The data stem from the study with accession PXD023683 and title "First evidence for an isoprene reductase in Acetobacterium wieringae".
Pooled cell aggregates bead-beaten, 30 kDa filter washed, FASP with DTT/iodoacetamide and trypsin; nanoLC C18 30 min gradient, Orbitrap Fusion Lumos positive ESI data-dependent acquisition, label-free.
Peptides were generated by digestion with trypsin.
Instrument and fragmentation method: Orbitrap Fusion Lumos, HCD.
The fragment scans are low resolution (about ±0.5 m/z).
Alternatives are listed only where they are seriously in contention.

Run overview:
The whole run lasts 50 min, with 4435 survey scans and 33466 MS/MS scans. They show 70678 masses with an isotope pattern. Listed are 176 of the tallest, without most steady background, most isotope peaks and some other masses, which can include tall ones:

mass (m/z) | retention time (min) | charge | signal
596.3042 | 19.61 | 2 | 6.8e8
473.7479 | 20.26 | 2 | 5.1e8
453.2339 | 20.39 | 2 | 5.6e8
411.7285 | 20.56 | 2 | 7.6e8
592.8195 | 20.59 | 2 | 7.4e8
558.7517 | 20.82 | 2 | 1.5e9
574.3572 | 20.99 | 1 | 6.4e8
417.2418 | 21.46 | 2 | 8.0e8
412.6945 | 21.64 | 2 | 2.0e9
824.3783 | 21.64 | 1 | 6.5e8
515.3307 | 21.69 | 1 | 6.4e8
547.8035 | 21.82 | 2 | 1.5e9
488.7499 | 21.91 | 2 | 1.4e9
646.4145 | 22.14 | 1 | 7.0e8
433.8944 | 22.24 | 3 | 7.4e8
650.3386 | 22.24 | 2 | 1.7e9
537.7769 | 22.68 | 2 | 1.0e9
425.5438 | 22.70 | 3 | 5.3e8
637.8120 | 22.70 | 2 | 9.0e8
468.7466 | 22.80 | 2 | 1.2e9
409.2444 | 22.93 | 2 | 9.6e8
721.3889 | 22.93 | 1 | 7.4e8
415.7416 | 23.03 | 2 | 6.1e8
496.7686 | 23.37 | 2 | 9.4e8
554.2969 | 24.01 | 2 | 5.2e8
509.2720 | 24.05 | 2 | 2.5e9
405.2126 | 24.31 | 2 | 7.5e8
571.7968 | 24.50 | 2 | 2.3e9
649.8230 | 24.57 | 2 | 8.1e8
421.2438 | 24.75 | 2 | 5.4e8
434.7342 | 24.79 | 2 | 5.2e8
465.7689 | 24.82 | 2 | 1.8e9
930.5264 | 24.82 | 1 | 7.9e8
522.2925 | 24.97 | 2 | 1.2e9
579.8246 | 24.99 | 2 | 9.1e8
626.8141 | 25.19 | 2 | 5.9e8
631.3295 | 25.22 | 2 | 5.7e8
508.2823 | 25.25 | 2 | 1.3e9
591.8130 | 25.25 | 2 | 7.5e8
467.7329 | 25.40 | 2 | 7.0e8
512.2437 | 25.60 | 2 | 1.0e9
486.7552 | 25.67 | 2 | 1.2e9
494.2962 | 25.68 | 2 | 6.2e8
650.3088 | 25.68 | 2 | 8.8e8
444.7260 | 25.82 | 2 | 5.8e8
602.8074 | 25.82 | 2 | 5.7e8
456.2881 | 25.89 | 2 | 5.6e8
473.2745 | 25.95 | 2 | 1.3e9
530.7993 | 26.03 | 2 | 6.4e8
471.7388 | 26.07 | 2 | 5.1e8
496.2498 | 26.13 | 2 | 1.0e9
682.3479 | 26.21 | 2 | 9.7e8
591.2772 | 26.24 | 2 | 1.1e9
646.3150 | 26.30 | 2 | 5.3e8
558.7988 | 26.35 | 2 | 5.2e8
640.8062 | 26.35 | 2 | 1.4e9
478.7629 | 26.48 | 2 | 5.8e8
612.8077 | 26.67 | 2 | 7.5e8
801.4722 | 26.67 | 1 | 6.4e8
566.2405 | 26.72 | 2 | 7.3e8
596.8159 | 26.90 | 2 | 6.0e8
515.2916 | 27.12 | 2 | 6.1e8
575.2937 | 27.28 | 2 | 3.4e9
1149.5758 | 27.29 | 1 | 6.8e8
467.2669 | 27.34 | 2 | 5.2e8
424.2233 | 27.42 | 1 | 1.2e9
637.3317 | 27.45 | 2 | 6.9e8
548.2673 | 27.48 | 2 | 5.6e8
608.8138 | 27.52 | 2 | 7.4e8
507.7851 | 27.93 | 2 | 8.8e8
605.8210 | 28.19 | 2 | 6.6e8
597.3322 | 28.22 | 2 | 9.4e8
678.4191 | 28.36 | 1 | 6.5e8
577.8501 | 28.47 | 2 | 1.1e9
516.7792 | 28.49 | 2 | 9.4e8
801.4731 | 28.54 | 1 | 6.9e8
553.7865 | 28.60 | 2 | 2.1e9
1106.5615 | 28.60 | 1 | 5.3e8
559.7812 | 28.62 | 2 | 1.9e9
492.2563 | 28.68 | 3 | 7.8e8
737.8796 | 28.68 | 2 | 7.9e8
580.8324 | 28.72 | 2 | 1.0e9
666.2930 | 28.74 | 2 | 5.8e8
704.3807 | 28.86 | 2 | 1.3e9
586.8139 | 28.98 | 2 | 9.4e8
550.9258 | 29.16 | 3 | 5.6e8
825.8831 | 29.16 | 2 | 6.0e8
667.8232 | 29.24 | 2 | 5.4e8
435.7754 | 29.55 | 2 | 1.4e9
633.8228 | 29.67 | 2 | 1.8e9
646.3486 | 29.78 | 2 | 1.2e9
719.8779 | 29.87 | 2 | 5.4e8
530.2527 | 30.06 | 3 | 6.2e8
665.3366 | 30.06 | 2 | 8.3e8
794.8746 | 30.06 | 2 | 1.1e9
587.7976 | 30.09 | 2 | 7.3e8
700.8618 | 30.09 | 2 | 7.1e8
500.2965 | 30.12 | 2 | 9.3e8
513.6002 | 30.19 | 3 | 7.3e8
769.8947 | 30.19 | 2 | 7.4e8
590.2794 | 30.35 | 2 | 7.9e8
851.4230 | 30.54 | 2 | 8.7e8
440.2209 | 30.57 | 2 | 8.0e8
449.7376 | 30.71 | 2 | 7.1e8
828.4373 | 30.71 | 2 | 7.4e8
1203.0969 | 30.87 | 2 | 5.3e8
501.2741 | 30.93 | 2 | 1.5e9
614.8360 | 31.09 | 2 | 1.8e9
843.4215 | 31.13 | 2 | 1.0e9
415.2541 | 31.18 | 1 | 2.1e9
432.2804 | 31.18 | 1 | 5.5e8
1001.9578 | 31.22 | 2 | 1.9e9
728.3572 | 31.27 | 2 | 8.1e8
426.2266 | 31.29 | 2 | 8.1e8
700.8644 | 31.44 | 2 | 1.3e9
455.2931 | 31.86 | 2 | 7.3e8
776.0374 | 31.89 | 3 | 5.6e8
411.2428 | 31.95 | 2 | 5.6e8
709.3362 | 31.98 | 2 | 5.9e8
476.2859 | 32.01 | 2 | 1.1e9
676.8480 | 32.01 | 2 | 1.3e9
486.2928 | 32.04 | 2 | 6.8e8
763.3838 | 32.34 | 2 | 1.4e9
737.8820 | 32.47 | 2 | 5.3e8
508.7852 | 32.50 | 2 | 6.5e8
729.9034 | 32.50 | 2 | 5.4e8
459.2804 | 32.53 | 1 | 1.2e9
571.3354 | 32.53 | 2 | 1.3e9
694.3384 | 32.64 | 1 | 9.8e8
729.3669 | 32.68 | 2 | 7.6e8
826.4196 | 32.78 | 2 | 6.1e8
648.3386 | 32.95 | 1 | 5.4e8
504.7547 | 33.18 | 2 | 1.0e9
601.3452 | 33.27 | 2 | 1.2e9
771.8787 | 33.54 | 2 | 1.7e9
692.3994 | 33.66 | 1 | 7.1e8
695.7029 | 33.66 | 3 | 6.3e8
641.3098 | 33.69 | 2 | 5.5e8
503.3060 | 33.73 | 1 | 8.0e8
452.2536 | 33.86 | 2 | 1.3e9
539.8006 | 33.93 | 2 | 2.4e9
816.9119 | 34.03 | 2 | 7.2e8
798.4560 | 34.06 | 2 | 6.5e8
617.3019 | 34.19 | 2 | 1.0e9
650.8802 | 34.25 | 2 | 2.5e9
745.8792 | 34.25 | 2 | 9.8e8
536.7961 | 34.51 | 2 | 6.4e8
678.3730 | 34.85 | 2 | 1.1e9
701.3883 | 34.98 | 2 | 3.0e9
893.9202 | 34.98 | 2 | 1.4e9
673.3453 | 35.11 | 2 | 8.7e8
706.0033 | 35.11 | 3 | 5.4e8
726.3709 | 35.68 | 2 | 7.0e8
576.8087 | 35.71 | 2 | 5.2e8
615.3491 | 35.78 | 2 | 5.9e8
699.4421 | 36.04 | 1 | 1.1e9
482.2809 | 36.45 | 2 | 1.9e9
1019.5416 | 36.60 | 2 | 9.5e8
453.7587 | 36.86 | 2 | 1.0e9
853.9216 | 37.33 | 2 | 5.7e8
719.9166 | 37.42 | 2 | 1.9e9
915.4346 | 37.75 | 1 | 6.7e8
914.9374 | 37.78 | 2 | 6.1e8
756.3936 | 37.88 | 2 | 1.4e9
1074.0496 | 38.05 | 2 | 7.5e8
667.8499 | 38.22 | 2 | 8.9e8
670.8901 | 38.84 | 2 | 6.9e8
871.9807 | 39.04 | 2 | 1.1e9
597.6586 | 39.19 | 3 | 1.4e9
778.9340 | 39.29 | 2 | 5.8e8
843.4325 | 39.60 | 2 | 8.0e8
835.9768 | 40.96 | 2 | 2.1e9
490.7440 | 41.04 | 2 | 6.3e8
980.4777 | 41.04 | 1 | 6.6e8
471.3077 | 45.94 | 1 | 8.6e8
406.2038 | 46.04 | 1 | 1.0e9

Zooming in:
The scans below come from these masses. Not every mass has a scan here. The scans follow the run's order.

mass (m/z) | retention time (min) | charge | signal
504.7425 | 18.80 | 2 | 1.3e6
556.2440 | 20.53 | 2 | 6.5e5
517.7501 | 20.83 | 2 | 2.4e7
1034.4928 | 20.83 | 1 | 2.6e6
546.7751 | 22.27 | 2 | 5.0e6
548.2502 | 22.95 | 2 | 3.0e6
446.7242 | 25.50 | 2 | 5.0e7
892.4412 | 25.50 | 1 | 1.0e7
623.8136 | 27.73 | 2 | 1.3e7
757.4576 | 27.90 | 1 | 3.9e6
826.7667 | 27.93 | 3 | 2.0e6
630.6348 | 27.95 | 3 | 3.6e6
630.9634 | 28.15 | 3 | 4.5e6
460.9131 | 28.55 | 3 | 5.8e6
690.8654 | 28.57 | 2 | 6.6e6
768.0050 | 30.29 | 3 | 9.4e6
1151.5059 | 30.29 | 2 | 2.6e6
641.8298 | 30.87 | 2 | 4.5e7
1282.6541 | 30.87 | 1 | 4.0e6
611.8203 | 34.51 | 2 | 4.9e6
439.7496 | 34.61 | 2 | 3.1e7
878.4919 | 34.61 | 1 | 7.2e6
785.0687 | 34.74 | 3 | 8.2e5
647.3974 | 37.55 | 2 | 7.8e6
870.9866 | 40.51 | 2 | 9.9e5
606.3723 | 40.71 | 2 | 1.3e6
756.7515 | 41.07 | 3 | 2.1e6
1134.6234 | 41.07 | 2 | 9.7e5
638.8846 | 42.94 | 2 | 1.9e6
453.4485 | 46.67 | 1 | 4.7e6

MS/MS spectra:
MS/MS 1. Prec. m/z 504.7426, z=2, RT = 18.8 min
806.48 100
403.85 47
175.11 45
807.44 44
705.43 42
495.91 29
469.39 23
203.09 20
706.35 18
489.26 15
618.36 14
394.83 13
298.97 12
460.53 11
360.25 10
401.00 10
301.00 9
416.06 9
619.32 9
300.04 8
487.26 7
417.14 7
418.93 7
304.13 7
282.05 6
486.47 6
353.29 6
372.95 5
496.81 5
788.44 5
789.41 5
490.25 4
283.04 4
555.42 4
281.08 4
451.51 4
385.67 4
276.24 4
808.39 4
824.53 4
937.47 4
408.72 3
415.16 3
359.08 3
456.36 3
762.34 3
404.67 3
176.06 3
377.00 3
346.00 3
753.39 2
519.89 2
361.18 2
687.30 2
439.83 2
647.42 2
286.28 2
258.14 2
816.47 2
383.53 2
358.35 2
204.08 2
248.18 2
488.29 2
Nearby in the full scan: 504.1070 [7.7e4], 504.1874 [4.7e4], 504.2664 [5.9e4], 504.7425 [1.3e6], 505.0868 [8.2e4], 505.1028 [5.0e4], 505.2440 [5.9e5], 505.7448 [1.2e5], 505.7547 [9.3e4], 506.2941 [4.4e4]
Labelled peaks: 175.11 (y1 or a2), 203.09 (b2), 276.24 (a3), 304.13 (b3), 353.29 (y6²⁺), 360.25 (y3), 361.18 (y3 isotope), 394.83 (y7-H2O²⁺), 403.85 (y7²⁺), 469.39 (y8²⁺), 489.26 (y4), 490.25 (y4 isotope), 495.91 (p-H2O²⁺), 618.36 (y5), 687.30 (y6-H2O), 705.43 (y6), 788.44 (y7-H2O), 806.48 (y7), 807.44 (y7 isotope), 816.47 (b8-H2O), 937.47 (y8)
Putative peptide: AMTSEEGKR
Reliability: firm

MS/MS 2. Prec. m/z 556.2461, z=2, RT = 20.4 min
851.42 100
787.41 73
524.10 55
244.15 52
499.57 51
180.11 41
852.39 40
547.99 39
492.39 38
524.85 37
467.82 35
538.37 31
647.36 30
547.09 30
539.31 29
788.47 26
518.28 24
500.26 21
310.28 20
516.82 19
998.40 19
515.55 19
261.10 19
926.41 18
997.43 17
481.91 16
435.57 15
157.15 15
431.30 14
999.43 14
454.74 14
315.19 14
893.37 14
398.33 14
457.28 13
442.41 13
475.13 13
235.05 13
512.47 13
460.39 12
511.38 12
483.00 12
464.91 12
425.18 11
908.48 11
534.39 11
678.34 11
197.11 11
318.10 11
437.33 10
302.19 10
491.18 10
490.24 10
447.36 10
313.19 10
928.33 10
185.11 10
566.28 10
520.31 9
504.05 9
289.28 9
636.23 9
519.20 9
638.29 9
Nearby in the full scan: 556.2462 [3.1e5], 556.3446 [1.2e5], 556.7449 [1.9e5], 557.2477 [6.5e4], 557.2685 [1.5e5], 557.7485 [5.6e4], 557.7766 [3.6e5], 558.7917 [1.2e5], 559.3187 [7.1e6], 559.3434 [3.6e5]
Labelled peaks: 157.15 (y1-H2O), 261.10 (b2), 289.28 (y3), 318.10 (b3), 431.30 (y5), 499.57 (y10²⁺), 518.28 (y6), 519.20 (y6 isotope), 566.28 (a5), 647.36 (y7), 851.42 (y9), 852.39 (y9 isotope), 998.40 (y10), 999.43 (y10 isotope)
Putative peptide: IM(+15.99)GM(+15.99)ESAAGGR
Reliability: good

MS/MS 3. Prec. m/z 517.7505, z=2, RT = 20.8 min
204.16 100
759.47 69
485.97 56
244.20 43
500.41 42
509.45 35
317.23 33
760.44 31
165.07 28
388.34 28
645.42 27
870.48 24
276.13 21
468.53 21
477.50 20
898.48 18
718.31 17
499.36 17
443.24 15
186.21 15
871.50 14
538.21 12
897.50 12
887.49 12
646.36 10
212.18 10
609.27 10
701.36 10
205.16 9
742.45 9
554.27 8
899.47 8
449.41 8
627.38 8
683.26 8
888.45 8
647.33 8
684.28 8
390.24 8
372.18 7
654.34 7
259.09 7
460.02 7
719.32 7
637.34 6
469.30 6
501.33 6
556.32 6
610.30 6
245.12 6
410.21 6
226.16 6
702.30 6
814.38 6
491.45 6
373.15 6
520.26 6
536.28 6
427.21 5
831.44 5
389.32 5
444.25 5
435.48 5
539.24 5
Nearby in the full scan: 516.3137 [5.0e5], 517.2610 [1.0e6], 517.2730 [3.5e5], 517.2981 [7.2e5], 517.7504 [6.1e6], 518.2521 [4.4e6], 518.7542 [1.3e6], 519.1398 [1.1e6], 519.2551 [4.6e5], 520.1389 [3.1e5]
Labelled peaks: 204.16 (y2), 259.09 (b2-NH3), 276.13 (b2), 317.23 (y3), 372.18 (b3-H2O), 388.34 (y4), 389.32 (y4 isotope), 390.24 (b3), 499.36 (y5-NH3), 627.38 (y6-H2O), 645.42 (y6), 646.36 (y6 isotope), 701.36 (b6-NH3), 702.30 (b6-NH3 isotope), 718.31 (b6), 719.32 (b6 isotope), 742.45 (y7-NH3), 759.47 (y7), 760.44 (y7 isotope), 814.38 (b7-NH3), 831.44 (b7), 870.48 (y8-NH3 or b8-H2O), 887.49 (y8), 888.45 (b8)
Putative peptide: M(+15.99)QNEQAIGK
Reliability: firm

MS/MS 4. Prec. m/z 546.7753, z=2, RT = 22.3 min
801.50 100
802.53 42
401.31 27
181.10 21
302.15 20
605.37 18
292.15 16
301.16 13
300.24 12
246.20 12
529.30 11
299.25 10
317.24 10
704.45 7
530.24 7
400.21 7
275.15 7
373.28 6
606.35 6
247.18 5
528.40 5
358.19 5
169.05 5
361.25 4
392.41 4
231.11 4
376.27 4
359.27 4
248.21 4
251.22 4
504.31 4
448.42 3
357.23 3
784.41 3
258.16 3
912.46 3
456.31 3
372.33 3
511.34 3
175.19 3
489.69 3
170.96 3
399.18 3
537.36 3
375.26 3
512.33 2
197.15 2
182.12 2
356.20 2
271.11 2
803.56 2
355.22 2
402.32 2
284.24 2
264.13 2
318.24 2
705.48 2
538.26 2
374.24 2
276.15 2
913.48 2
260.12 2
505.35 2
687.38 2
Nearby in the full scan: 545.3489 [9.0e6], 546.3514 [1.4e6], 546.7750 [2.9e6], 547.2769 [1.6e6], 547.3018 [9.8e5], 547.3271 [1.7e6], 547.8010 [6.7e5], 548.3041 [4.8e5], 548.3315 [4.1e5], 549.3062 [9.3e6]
Labelled peaks: 175.19 (y1), 271.11 (y2-H2O), 275.15 (b2-NH3), 292.15 (b2), 361.25 (a3), 372.33 (b3-NH3), 399.18 (y3-H2O), 400.21 (y3-NH3), 401.31 (y7²⁺), 504.31 (y4), 505.35 (y4 isotope), 605.37 (y5), 606.35 (y5 isotope), 704.45 (y6), 705.48 (y6 isotope), 784.41 (y7-NH3), 801.50 (y7), 802.53 (y7 isotope), 912.46 (y8-NH3), 913.48 (y8-NH3 isotope)
Putative peptide: YQPVTSQNR
Reliability: firm

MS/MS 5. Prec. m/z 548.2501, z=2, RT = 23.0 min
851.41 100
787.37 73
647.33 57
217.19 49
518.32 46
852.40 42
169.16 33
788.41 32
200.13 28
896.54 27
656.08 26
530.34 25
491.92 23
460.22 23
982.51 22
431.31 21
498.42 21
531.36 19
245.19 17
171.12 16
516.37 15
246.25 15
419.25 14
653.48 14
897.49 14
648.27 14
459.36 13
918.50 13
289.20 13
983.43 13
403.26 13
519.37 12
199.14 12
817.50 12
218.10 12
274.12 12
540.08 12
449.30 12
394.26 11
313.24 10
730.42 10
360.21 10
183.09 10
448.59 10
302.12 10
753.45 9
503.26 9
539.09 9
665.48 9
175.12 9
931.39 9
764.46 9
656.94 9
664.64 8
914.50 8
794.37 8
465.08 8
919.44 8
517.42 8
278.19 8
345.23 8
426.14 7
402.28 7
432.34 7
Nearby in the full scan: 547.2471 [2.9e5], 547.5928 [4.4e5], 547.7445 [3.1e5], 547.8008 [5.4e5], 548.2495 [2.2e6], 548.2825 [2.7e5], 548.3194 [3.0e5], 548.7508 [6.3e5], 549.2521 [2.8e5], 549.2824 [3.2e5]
Against scan 2, this peptide measures about 15.99 Da lighter. Shared peaks include scan 2's y3, y5, y6, y7 and y9. Shifted by that mass, divided by the ion's charge: that scan's b2 to 245.19, b3 to 302.12, y10 to 982.51, y10²⁺ to 491.92.
Labelled peaks: 175.12 (y1), 217.19 (a2), 245.19 (b2), 274.12 (a3), 289.20 (y3), 302.12 (b3), 360.21 (y4), 426.14 (y9²⁺), 431.31 (y5), 432.34 (y5 isotope), 449.30 (b4), 491.92 (y10²⁺), 518.32 (y6), 519.37 (y6 isotope), 647.33 (y7), 648.27 (y7 isotope), 794.37 (y8), 851.41 (y9), 852.40 (y9 isotope), 982.51 (y10), 983.43 (y10 isotope)
Putative peptide: IMGM(+15.99)ESAAGGR
Reliability: firm

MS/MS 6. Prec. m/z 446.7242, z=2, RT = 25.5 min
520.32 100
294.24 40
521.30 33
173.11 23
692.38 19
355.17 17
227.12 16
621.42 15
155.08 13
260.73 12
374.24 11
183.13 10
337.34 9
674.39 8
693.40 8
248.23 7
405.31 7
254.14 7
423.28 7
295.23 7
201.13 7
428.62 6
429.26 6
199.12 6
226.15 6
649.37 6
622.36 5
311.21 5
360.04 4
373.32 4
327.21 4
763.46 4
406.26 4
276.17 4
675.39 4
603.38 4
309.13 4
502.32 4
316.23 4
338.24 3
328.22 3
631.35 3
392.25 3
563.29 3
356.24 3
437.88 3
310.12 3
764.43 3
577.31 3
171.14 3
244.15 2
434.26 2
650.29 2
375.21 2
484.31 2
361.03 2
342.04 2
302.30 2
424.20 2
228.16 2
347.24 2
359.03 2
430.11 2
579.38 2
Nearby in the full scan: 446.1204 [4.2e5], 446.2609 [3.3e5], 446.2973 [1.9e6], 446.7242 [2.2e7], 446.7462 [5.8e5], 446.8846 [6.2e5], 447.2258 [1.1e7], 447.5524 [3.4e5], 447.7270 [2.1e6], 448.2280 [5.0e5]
Labelled peaks: 173.11 (a2), 183.13 (b2-H2O), 201.13 (b2), 244.15 (a3), 254.14 (b3-H2O), 260.73 (y4²⁺), 276.17 (y2-H2O), 294.24 (y2), 355.17 (b4-H2O), 356.24 (b4-H2O isotope), 405.31 (y3-H2O), 423.28 (y3), 424.20 (y3 isotope), 502.32 (y4-H2O), 520.32 (y4), 521.30 (y4 isotope), 603.38 (y5-H2O), 621.42 (y5), 622.36 (y5 isotope), 674.39 (y6-H2O), 692.38 (y6), 693.40 (y6 isotope), 763.46 (y7)
Putative peptide: EAATPEFK
Reliability: firm

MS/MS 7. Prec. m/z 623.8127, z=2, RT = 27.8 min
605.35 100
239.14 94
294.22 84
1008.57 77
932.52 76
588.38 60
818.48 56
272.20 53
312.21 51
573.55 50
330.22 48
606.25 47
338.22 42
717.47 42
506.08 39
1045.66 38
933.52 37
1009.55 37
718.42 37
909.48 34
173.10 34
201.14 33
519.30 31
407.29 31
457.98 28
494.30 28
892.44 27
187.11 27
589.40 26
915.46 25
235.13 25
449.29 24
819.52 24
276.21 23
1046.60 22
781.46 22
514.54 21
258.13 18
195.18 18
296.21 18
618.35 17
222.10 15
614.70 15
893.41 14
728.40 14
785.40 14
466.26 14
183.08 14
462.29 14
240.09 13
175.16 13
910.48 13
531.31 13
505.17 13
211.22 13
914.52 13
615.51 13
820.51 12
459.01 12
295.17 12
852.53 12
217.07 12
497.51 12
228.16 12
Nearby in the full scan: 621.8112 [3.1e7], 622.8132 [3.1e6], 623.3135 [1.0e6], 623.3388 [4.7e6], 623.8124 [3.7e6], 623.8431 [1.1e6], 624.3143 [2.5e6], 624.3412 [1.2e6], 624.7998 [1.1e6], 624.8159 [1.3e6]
Labelled peaks: 211.22 (a2), 239.14 (b2), 258.13 (y2-H2O), 276.21 (y2), 338.22 (b3), 449.29 (b4-NH3), 462.29 (y3), 466.26 (b4), 519.30 (y4), 573.55 (y9²⁺), 614.70 (p-H2O²⁺), 618.35 (y5), 728.40 (b6), 781.46 (y6), 785.40 (b7), 892.44 (y7-NH3), 893.41 (y7-NH3 isotope), 909.48 (y7), 910.48 (y7 isotope), 1008.57 (y8), 1009.55 (y8 isotope)
Putative peptide: THVQYVGWEK
Reliability: firm

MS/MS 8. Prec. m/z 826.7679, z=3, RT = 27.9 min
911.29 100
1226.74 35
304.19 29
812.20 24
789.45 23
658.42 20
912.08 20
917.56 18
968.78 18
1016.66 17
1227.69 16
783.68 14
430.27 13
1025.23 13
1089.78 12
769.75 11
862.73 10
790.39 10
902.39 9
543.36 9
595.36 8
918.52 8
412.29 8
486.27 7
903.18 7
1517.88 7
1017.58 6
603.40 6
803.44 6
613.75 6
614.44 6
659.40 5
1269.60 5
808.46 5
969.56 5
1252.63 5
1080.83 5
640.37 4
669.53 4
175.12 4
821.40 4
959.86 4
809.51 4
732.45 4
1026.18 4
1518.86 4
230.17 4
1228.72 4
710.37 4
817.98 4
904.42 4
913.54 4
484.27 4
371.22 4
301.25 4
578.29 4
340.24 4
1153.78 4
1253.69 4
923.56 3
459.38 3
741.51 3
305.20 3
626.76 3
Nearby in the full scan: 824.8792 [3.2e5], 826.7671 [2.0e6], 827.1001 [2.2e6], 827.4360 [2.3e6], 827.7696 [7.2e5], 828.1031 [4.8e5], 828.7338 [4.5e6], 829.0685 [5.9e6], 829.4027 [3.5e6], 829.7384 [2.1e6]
Labelled peaks: 175.12 (y1), 301.25 (b3), 304.19 (y2), 412.29 (b4-H2O), 430.27 (b4), 459.38 (y8²⁺), 543.36 (b5), 603.40 (y5), 640.37 (b6-H2O), 658.42 (b6), 659.40 (b6 isotope), 732.45 (y6), 769.75 (y21³⁺), 783.68 (y14²⁺), 789.45 (y7), 790.39 (y7 isotope), 812.20 (y15²⁺), 862.73 (y16²⁺), 911.29 (y17²⁺), 913.54 (b9), 917.56 (y8), 918.52 (y8 isotope), 968.78 (y18²⁺), 1016.66 (y9), 1017.58 (y9 isotope), 1025.23 (y19²⁺), 1089.78 (y20²⁺), 1153.78 (y21²⁺), 1226.74 (y11), 1227.69 (y11 isotope), 1252.63 (b12), 1253.69 (b12 isotope)
Putative peptide: ATKELDPTGPNQPIVKGEAIDER
Reliability: firm

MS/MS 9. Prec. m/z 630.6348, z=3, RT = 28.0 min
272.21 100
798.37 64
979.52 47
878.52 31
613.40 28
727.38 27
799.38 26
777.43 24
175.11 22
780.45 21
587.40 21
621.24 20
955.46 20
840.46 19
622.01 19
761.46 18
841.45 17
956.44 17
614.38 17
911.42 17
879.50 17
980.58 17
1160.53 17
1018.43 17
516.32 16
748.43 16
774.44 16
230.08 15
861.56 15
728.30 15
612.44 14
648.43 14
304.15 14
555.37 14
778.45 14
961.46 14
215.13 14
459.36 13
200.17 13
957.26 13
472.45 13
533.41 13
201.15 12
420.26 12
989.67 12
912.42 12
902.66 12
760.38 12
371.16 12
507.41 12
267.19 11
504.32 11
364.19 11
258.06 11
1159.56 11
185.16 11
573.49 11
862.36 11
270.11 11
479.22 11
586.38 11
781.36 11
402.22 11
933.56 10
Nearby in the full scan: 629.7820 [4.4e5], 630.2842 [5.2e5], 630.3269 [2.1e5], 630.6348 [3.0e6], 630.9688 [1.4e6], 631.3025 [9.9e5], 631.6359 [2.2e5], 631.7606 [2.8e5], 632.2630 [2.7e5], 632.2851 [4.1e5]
Labelled peaks: 175.11 (y3²⁺), 267.19 (b2), 364.19 (b7²⁺), 420.26 (y4), 516.32 (y5-NH3), 533.41 (y5), 648.43 (y6), 760.38 (y7-NH3), 777.43 (y7), 778.45 (y7 isotope), 798.37 (b8), 799.38 (b8 isotope), 878.52 (y8), 879.50 (y8 isotope), 911.42 (b9), 912.42 (b9 isotope), 979.52 (y9), 980.58 (y9 isotope)
Putative peptide: EHGTMNGAITTEDIATTK
Reliability: firm

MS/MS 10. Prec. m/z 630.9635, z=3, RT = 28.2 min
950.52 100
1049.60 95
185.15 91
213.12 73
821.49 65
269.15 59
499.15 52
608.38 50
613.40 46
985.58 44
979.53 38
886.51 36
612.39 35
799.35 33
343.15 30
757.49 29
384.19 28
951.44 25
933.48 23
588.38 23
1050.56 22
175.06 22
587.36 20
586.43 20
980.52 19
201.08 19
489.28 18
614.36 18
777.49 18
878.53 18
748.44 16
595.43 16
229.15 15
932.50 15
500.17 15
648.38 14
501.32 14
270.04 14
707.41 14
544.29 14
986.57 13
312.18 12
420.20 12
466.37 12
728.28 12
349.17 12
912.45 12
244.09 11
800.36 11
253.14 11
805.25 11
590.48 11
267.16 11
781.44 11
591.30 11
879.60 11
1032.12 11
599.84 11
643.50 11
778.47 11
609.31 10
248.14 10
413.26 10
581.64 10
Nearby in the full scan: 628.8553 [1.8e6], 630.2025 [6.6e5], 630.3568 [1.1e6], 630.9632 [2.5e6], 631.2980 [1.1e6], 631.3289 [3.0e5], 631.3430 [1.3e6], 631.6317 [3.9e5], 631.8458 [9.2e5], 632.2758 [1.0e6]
Against scan 9, this peptide measures about 0.99 Da heavier. The peaks in common include scan 9's b2, y4, y6, y7, y8 and y9.
Labelled peaks: 213.12 (b4²⁺), 248.14 (y2), 267.16 (b2), 349.17 (y3), 420.20 (y4), 613.40 (b12-H2O²⁺), 648.38 (y6), 728.28 (b7), 777.49 (y7), 778.47 (y7 isotope), 799.35 (b8), 800.36 (b8 isotope), 878.53 (y8), 879.60 (y8 isotope), 912.45 (b9), 979.53 (y9), 980.52 (y9 isotope)
Putative peptide: EHGTMN(+0.98)GAITTEDIATTK
Reliability: good

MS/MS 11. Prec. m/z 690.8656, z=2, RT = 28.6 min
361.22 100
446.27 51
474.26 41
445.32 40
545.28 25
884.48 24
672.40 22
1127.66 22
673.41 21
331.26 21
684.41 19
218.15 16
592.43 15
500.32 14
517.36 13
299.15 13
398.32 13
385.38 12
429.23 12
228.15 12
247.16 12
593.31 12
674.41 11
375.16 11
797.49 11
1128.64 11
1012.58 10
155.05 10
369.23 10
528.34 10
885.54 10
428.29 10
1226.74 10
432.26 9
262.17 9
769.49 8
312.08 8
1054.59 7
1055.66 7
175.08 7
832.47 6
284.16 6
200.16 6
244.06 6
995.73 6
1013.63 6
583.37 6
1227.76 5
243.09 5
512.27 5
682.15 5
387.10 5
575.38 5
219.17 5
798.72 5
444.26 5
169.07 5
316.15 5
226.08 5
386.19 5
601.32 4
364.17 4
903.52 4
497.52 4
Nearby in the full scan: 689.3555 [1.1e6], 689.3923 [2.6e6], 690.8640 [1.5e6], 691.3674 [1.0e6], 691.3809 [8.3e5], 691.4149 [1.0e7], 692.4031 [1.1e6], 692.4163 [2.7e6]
Labelled peaks: 155.05 (b2), 175.08 (y1), 226.08 (a3), 312.08 (y2), 369.23 (b4), 512.27 (y4), 583.37 (y5), 684.41 (y6), 797.49 (y7), 884.48 (y8), 885.54 (y8 isotope), 1012.58 (y9), 1013.63 (y9 isotope), 1127.66 (y10), 1128.64 (y10 isotope), 1226.74 (y11), 1227.76 (y11 isotope)
Putative peptide: GPVDQSLTASIHR
Reliability: firm

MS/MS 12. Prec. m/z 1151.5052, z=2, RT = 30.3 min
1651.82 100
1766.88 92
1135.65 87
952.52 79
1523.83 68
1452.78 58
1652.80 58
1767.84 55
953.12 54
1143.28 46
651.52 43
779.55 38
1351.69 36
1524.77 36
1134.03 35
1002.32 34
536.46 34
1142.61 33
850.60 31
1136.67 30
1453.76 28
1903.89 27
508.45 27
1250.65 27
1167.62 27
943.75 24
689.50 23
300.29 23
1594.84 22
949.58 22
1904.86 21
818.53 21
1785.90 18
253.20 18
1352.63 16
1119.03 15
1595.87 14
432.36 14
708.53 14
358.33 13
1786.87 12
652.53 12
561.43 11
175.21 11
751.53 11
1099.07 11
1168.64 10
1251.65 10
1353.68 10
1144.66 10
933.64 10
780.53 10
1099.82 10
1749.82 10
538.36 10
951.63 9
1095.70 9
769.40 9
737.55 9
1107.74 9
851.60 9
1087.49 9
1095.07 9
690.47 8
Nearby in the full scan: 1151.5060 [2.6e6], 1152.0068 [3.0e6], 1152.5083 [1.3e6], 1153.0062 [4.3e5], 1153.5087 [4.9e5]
Labelled peaks: 175.21 (y1), 300.29 (b3), 432.36 (y3), 508.45 (a5), 536.46 (b5), 561.43 (y4), 651.52 (b6), 652.53 (b6 isotope), 689.50 (y5), 708.53 (b7), 751.53 (a8), 779.55 (b8), 780.53 (b8 isotope), 818.53 (y6), 850.60 (b9), 851.60 (b9 isotope), 933.64 (b10-H2O), 943.75 (y16-H2O²⁺), 949.58 (y7), 951.63 (b10), 952.52 (y16²⁺), 1002.32 (y17²⁺), 1095.07 (y19²⁺), 1135.65 (y8), 1136.67 (y8 isotope), 1142.61 (p-H2O²⁺), 1167.62 (b12), 1168.64 (b12 isotope), 1250.65 (y9), 1251.65 (y9 isotope), 1351.69 (y10), 1352.63 (y10 isotope), 1452.78 (y11), 1453.76 (y11 isotope), 1523.83 (y12), 1524.77 (y12 isotope), 1594.84 (y13), 1651.82 (y14), 1652.80 (y14 isotope), 1749.82 (y15-NH3), 1766.88 (y15), 1767.84 (y15 isotope), 1903.89 (y16), 1904.86 (y16 isotope)
Putative peptide: LGEVHDGAATTDWMEQEQER
Reliability: firm

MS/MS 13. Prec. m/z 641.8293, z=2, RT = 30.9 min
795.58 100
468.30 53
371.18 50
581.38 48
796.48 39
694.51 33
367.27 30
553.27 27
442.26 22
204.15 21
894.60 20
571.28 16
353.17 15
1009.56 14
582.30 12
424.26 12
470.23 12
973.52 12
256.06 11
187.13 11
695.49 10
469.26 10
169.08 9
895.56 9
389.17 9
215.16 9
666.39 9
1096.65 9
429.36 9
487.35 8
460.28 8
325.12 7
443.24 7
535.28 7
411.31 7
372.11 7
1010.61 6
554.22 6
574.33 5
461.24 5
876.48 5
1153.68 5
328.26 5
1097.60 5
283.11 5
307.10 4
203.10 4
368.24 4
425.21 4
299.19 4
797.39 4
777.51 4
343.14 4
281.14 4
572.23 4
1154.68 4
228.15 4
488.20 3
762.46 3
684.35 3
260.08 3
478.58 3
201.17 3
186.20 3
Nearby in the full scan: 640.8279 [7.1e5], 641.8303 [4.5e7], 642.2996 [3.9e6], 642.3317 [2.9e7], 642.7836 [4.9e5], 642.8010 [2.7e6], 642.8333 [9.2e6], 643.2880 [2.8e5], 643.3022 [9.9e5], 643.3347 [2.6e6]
Labelled peaks: 169.08 (b2-H2O), 186.20 (y2-H2O), 187.13 (b2), 204.15 (y2), 256.06 (b3-H2O), 367.27 (y3), 368.24 (y3 isotope), 371.18 (b4-H2O), 389.17 (b4), 460.28 (a5), 468.30 (y4), 469.26 (y4 isotope), 470.23 (b5-H2O), 488.20 (b5), 571.28 (b6-H2O), 572.23 (b6-H2O isotope), 581.38 (y5), 582.30 (y5 isotope), 684.35 (b7-H2O), 694.51 (y6), 695.49 (y6 isotope), 777.51 (y7-H2O), 795.58 (y7), 796.48 (y7 isotope), 876.48 (y8-H2O), 894.60 (y8), 895.56 (y8 isotope), 1009.56 (y9), 1010.61 (y9 isotope), 1096.65 (y10), 1097.60 (y10 isotope), 1153.68 (y11), 1154.68 (y11 isotope)
Putative peptide: EGSDVTIITYGK
Reliability: firm

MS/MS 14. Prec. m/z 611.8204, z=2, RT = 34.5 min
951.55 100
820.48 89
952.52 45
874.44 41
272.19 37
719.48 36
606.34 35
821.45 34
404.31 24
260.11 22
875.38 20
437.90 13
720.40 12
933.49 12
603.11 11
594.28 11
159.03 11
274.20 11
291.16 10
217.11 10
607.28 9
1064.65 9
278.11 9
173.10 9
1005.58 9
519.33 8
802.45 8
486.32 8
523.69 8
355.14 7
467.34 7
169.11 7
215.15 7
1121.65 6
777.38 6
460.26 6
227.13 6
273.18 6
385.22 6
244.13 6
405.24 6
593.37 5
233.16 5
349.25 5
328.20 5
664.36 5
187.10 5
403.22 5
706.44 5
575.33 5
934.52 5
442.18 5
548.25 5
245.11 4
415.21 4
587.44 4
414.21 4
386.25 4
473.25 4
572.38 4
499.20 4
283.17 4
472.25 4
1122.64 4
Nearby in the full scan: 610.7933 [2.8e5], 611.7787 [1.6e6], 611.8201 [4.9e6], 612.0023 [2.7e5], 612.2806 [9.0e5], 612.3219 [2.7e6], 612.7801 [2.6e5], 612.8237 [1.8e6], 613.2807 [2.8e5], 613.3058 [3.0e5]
Labelled peaks: 159.03 (b2), 217.11 (y2-NH3), 244.13 (a3), 272.19 (b3), 274.20 (y3-NH3), 291.16 (y3), 385.22 (b4-H2O), 403.22 (b4), 404.31 (y4), 405.24 (y4 isotope), 486.32 (b5-H2O), 519.33 (y5), 603.11 (p-H2O²⁺), 606.34 (y6), 607.28 (y6 isotope), 719.48 (y7), 720.40 (y7 isotope), 802.45 (y8-H2O), 820.48 (y8), 821.45 (y8 isotope), 933.49 (y9-H2O), 951.55 (y9), 952.52 (y9 isotope), 1064.65 (y10), 1121.65 (y11), 1122.64 (y11 isotope)
Putative peptide: TGIMTLSDLGSK
Reliability: firm

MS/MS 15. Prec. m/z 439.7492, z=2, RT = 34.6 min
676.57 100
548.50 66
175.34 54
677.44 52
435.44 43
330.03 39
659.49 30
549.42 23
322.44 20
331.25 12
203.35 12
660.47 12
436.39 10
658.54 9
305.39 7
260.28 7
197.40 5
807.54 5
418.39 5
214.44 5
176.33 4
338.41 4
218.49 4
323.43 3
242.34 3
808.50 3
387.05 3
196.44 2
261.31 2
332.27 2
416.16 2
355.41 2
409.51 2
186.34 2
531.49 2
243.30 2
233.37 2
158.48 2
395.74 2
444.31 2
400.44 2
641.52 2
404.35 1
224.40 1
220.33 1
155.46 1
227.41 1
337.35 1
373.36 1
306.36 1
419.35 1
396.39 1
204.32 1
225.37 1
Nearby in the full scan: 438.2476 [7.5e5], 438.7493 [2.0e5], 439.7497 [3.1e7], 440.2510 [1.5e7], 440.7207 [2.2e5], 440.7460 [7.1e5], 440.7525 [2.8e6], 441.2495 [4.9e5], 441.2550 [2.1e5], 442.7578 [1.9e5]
Labelled peaks: 175.34 (y1), 203.35 (b2), 305.39 (y2-NH3), 322.44 (y2), 331.25 (b3), 418.39 (y3-NH3), 419.35 (y3-NH3 isotope), 435.44 (y3), 436.39 (y3 isotope), 548.50 (y4), 549.42 (y4 isotope), 658.54 (y5-H2O), 659.49 (y5-NH3), 660.47 (y5-NH3 isotope), 676.57 (y5), 677.44 (y5 isotope), 807.54 (y6), 808.50 (y6 isotope)
Putative peptide: AMQILFR
Reliability: firm

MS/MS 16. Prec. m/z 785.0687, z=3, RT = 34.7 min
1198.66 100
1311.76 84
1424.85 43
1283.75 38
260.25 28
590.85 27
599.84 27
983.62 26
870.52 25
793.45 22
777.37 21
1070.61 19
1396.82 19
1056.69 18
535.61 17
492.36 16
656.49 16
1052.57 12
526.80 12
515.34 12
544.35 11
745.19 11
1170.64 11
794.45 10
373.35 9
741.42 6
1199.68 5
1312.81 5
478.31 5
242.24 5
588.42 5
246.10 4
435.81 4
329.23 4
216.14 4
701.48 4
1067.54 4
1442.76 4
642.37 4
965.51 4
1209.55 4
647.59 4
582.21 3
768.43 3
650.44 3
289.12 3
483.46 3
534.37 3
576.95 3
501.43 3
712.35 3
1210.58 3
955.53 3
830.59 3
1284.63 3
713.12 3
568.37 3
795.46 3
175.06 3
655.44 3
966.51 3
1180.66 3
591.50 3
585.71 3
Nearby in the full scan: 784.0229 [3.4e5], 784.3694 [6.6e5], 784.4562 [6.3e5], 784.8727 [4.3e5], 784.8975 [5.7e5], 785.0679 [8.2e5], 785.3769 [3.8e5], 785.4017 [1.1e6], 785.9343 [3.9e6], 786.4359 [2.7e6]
Labelled peaks: 175.06 (y1), 373.35 (y7²⁺ or y3), 650.44 (y12²⁺), 745.19 (y7), 793.45 (b6-NH3), 794.45 (b6-NH3 isotope)
Putative peptide: LERWKPENVQAQQGPAM(+15.99)TPR picked at isotope +1
Reliability: good

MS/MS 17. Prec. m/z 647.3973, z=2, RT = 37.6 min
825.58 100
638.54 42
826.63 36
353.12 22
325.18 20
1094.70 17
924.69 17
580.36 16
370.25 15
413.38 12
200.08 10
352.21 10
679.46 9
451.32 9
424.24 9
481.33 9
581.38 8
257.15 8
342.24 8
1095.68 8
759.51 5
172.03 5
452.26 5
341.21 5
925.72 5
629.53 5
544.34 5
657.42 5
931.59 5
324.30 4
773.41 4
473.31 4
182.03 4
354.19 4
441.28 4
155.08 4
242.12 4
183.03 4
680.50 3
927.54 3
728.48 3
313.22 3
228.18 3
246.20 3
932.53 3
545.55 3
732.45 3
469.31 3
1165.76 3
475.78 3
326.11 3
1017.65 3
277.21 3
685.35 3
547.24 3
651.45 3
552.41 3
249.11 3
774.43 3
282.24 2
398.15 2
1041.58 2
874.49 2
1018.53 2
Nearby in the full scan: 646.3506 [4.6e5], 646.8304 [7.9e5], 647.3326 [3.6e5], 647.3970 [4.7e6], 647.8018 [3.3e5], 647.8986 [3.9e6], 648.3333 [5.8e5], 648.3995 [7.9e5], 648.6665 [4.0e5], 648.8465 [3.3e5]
Labelled peaks: 182.03 (b2-H2O), 200.08 (b2), 228.18 (y2-H2O), 246.20 (y2), 257.15 (b3), 342.24 (a4), 352.21 (b4-H2O), 353.12 (b4-NH3), 354.19 (b4-NH3 isotope), 370.25 (b4), 413.38 (y8²⁺), 441.28 (a5), 451.32 (b5-H2O), 469.31 (b5), 473.31 (y4), 544.34 (y5), 638.54 (p-H2O²⁺), 657.42 (y6), 728.48 (y7), 732.45 (b8-H2O), 825.58 (y8), 826.63 (y8 isotope), 924.69 (y9), 925.72 (y9 isotope), 931.59 (b10-H2O), 1094.70 (y11), 1095.68 (y11 isotope), 1165.76 (y12)
Putative peptide: QAGLVPALAQVVK
Reliability: firm

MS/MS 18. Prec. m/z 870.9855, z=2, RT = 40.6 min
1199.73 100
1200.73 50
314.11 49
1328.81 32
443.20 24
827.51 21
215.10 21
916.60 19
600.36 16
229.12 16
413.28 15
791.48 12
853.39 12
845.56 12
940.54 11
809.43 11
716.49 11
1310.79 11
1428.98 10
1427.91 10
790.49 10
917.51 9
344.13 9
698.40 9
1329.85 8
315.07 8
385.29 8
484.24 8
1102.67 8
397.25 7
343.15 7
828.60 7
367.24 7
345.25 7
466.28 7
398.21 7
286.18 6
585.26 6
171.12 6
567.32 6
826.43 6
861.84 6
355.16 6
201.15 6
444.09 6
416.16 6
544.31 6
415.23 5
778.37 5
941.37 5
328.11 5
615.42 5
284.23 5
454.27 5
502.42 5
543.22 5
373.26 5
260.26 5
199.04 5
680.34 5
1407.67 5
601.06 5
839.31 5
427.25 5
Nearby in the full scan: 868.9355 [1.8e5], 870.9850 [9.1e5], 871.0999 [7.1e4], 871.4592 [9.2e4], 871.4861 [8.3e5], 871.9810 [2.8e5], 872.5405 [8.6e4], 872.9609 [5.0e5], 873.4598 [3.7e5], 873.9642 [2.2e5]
Labelled peaks: 215.10 (b2), 260.26 (y2), 286.18 (a3), 314.11 (b3), 373.26 (y3), 385.29 (a4), 413.28 (b4), 502.42 (y4), 600.36 (y11²⁺), 615.42 (y5), 698.40 (a7), 716.49 (y6), 827.51 (y7-H2O), 845.56 (y7), 916.60 (y8), 917.51 (y8 isotope), 1102.67 (y10), 1199.73 (y11), 1200.73 (y11 isotope), 1310.79 (y12-H2O), 1328.81 (y12), 1329.85 (y12 isotope), 1427.91 (y13), 1428.98 (y13 isotope)
Putative peptide: VDVVEPSVAETIEILK
Reliability: firm

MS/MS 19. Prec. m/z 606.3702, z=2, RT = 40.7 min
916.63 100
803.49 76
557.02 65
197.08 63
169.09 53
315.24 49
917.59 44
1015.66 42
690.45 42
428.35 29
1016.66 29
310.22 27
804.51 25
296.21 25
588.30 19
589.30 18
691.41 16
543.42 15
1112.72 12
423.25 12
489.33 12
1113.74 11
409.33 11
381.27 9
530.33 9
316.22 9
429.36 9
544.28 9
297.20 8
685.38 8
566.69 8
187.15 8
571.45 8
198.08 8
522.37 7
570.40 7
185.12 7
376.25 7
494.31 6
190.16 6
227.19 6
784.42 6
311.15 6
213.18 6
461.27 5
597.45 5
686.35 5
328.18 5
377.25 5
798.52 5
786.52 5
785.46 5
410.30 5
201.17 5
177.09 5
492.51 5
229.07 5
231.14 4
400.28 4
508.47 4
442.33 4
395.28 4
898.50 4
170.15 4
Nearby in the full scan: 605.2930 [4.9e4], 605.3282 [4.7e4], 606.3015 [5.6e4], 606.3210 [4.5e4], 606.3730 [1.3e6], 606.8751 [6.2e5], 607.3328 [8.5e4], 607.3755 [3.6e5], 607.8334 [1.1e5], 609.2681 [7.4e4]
Labelled peaks: 169.09 (a2), 197.08 (b2), 201.17 (y2-NH3), 296.21 (b3), 315.24 (y3), 381.27 (a4), 409.33 (b4), 428.35 (y4), 429.36 (y4 isotope), 508.47 (y9²⁺), 522.37 (b5), 543.42 (y5), 557.02 (y10²⁺), 597.45 (p-H2O²⁺), 690.45 (y6), 691.41 (y6 isotope), 784.42 (b7), 786.52 (y7-NH3), 803.49 (y7), 804.51 (y7 isotope), 898.50 (y8-H2O), 916.63 (y8), 917.59 (y8 isotope), 1015.66 (y9), 1016.66 (y9 isotope), 1112.72 (y10)
Putative peptide: VPVILFDLPAK
Reliability: good

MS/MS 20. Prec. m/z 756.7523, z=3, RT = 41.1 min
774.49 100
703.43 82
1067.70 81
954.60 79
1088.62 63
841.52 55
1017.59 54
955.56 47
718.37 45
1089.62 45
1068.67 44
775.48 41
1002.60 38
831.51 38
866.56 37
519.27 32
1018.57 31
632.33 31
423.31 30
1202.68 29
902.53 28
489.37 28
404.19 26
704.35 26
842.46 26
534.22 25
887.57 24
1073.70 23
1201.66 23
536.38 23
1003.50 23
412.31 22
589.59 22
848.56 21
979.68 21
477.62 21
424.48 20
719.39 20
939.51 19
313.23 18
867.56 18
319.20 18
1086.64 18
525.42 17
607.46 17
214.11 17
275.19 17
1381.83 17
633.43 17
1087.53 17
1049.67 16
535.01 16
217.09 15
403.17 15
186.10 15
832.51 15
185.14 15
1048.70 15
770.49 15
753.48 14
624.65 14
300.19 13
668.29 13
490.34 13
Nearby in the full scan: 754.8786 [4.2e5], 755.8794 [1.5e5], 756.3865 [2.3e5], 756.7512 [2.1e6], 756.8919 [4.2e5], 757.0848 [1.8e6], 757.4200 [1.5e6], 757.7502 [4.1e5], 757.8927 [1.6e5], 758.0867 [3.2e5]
Labelled peaks: 275.19 (y3), 404.19 (y4), 423.31 (b4), 519.27 (y5), 536.38 (b5), 589.59 (b12-H2O²⁺), 607.46 (b6), 632.33 (y6), 633.43 (y6 isotope), 703.43 (y7), 704.35 (y7 isotope), 774.49 (y8), 775.48 (y8 isotope), 831.51 (y17²⁺), 848.56 (b9-H2O), 866.56 (b9), 867.56 (b9 isotope), 887.57 (y9), 979.68 (b10), 1002.60 (y10), 1003.50 (y10 isotope), 1048.70 (b11-H2O), 1073.70 (y11), 1202.68 (y12), 1381.83 (b14)
Putative peptide: IPIVIATTGLSEADLAAIDEGAK
Reliability: firm

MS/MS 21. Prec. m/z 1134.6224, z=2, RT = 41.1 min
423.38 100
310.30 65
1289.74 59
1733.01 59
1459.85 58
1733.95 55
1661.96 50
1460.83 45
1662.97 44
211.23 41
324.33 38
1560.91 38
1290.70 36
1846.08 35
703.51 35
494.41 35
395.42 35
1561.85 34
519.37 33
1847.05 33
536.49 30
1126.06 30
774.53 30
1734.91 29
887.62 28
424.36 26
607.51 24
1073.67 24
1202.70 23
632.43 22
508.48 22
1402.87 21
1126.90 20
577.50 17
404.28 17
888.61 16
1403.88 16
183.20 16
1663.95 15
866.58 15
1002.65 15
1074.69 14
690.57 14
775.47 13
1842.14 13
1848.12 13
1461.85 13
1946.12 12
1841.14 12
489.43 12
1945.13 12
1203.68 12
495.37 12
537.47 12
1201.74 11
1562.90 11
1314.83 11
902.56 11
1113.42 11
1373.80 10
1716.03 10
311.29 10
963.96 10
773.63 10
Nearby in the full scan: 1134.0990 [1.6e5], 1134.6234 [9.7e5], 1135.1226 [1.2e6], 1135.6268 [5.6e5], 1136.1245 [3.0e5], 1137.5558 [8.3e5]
Same neutral mass as scan 20, in a different charge state and at about the same time. The peaks in common include that scan's y5, y6, y7, y8, y9, y10, y11 and y12.
Labelled peaks: 183.20 (a2), 211.23 (b2), 324.33 (b3), 395.42 (a4), 404.28 (y4), 423.38 (b4), 424.36 (b4 isotope), 508.48 (a5), 519.37 (y5), 536.49 (b5), 537.47 (b5 isotope), 607.51 (b6), 632.43 (y6), 690.57 (b7-H2O), 703.51 (y7), 774.53 (y8), 775.47 (y8 isotope), 866.58 (b9), 887.62 (y9), 888.61 (y9 isotope), 1002.65 (y10), 1073.67 (y11), 1074.69 (y11 isotope), 1126.06 (p-H2O²⁺), 1202.70 (y12), 1203.68 (y12 isotope), 1289.74 (y13), 1290.70 (y13 isotope), 1402.87 (y14), 1403.88 (y14 isotope), 1459.85 (y15), 1460.83 (y15 isotope), 1560.91 (y16), 1561.85 (y16 isotope), 1661.96 (y17), 1662.97 (y17 isotope), 1716.03 (y18-NH3), 1733.01 (y18), 1733.95 (y18 isotope), 1846.08 (y19), 1847.05 (y19 isotope), 1945.13 (y20), 1946.12 (y20 isotope)
Putative peptide: IPIVIATTGLSEADLAAIDEGAK
Reliability: firm

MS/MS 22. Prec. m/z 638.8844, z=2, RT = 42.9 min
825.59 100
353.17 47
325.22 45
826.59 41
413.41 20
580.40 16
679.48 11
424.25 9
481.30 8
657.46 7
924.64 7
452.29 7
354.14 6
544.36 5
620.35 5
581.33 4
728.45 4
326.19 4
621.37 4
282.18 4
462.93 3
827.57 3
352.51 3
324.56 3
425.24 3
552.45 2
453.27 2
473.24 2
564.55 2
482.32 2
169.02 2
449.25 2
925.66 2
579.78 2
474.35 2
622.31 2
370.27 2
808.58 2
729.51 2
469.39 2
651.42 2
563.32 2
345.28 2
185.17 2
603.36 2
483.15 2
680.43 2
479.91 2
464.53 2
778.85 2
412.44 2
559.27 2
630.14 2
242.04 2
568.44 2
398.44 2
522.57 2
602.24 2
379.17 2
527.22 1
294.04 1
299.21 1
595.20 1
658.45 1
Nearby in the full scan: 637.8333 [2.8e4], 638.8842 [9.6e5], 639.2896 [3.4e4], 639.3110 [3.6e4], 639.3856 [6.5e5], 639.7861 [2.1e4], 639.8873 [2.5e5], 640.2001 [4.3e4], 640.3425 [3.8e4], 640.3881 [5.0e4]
Compared with scan 17, this peptide measures about 17.03 Da lighter. Shared peaks include scan 17's y4, y5, y6, y7, y8, y8²⁺ and y9. Moved by the same mass: that scan's b4 to 353.17, b5 to 452.29.
Labelled peaks: 325.22 (a4), 345.28 (y3), 353.17 (b4), 354.14 (b4 isotope), 413.41 (y8²⁺), 424.25 (a5), 452.29 (b5), 453.27 (b5 isotope), 462.93 (y9²⁺), 473.24 (y4), 544.36 (y5), 620.35 (b7), 657.46 (y6), 658.45 (y6 isotope), 728.45 (y7), 729.51 (y7 isotope), 808.58 (y8-NH3), 825.59 (y8), 826.59 (y8 isotope), 924.64 (y9), 925.66 (y9 isotope)
Putative peptide: (-17.03)-QAGLVPALAQVVK
Reliability: firm

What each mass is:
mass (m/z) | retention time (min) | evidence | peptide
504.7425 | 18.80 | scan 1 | AMTSEEGKR
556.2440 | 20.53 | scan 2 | IM(+15.99)GM(+15.99)ESAAGGR
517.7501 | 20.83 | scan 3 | M(+15.99)QNEQAIGK
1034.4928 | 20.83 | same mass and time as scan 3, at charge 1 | M(+15.99)QNEQAIGK
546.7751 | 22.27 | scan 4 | YQPVTSQNR
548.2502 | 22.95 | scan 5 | IMGM(+15.99)ESAAGGR
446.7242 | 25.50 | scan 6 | EAATPEFK
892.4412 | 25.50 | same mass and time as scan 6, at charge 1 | EAATPEFK
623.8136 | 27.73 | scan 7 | THVQYVGWEK
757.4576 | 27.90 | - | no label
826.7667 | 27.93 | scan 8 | ATKELDPTGPNQPIVKGEAIDER
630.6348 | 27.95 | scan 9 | EHGTMNGAITTEDIATTK
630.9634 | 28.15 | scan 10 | EHGTMN(+0.98)GAITTEDIATTK
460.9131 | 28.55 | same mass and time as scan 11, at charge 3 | GPVDQSLTASIHR
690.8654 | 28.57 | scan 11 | GPVDQSLTASIHR
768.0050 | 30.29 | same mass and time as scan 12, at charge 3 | LGEVHDGAATTDWMEQEQER
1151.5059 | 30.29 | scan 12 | LGEVHDGAATTDWMEQEQER
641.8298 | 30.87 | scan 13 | EGSDVTIITYGK
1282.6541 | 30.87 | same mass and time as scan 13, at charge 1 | EGSDVTIITYGK
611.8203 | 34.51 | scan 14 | TGIMTLSDLGSK
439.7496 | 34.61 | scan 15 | AMQILFR
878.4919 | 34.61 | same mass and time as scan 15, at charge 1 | AMQILFR
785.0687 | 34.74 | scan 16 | LERWKPENVQAQQGPAM(+15.99)TPR picked at isotope +1
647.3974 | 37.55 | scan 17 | QAGLVPALAQVVK
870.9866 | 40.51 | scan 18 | VDVVEPSVAETIEILK
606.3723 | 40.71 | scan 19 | VPVILFDLPAK
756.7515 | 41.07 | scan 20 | IPIVIATTGLSEADLAAIDEGAK
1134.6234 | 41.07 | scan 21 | IPIVIATTGLSEADLAAIDEGAK
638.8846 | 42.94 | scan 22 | (-17.03)-QAGLVPALAQVVK
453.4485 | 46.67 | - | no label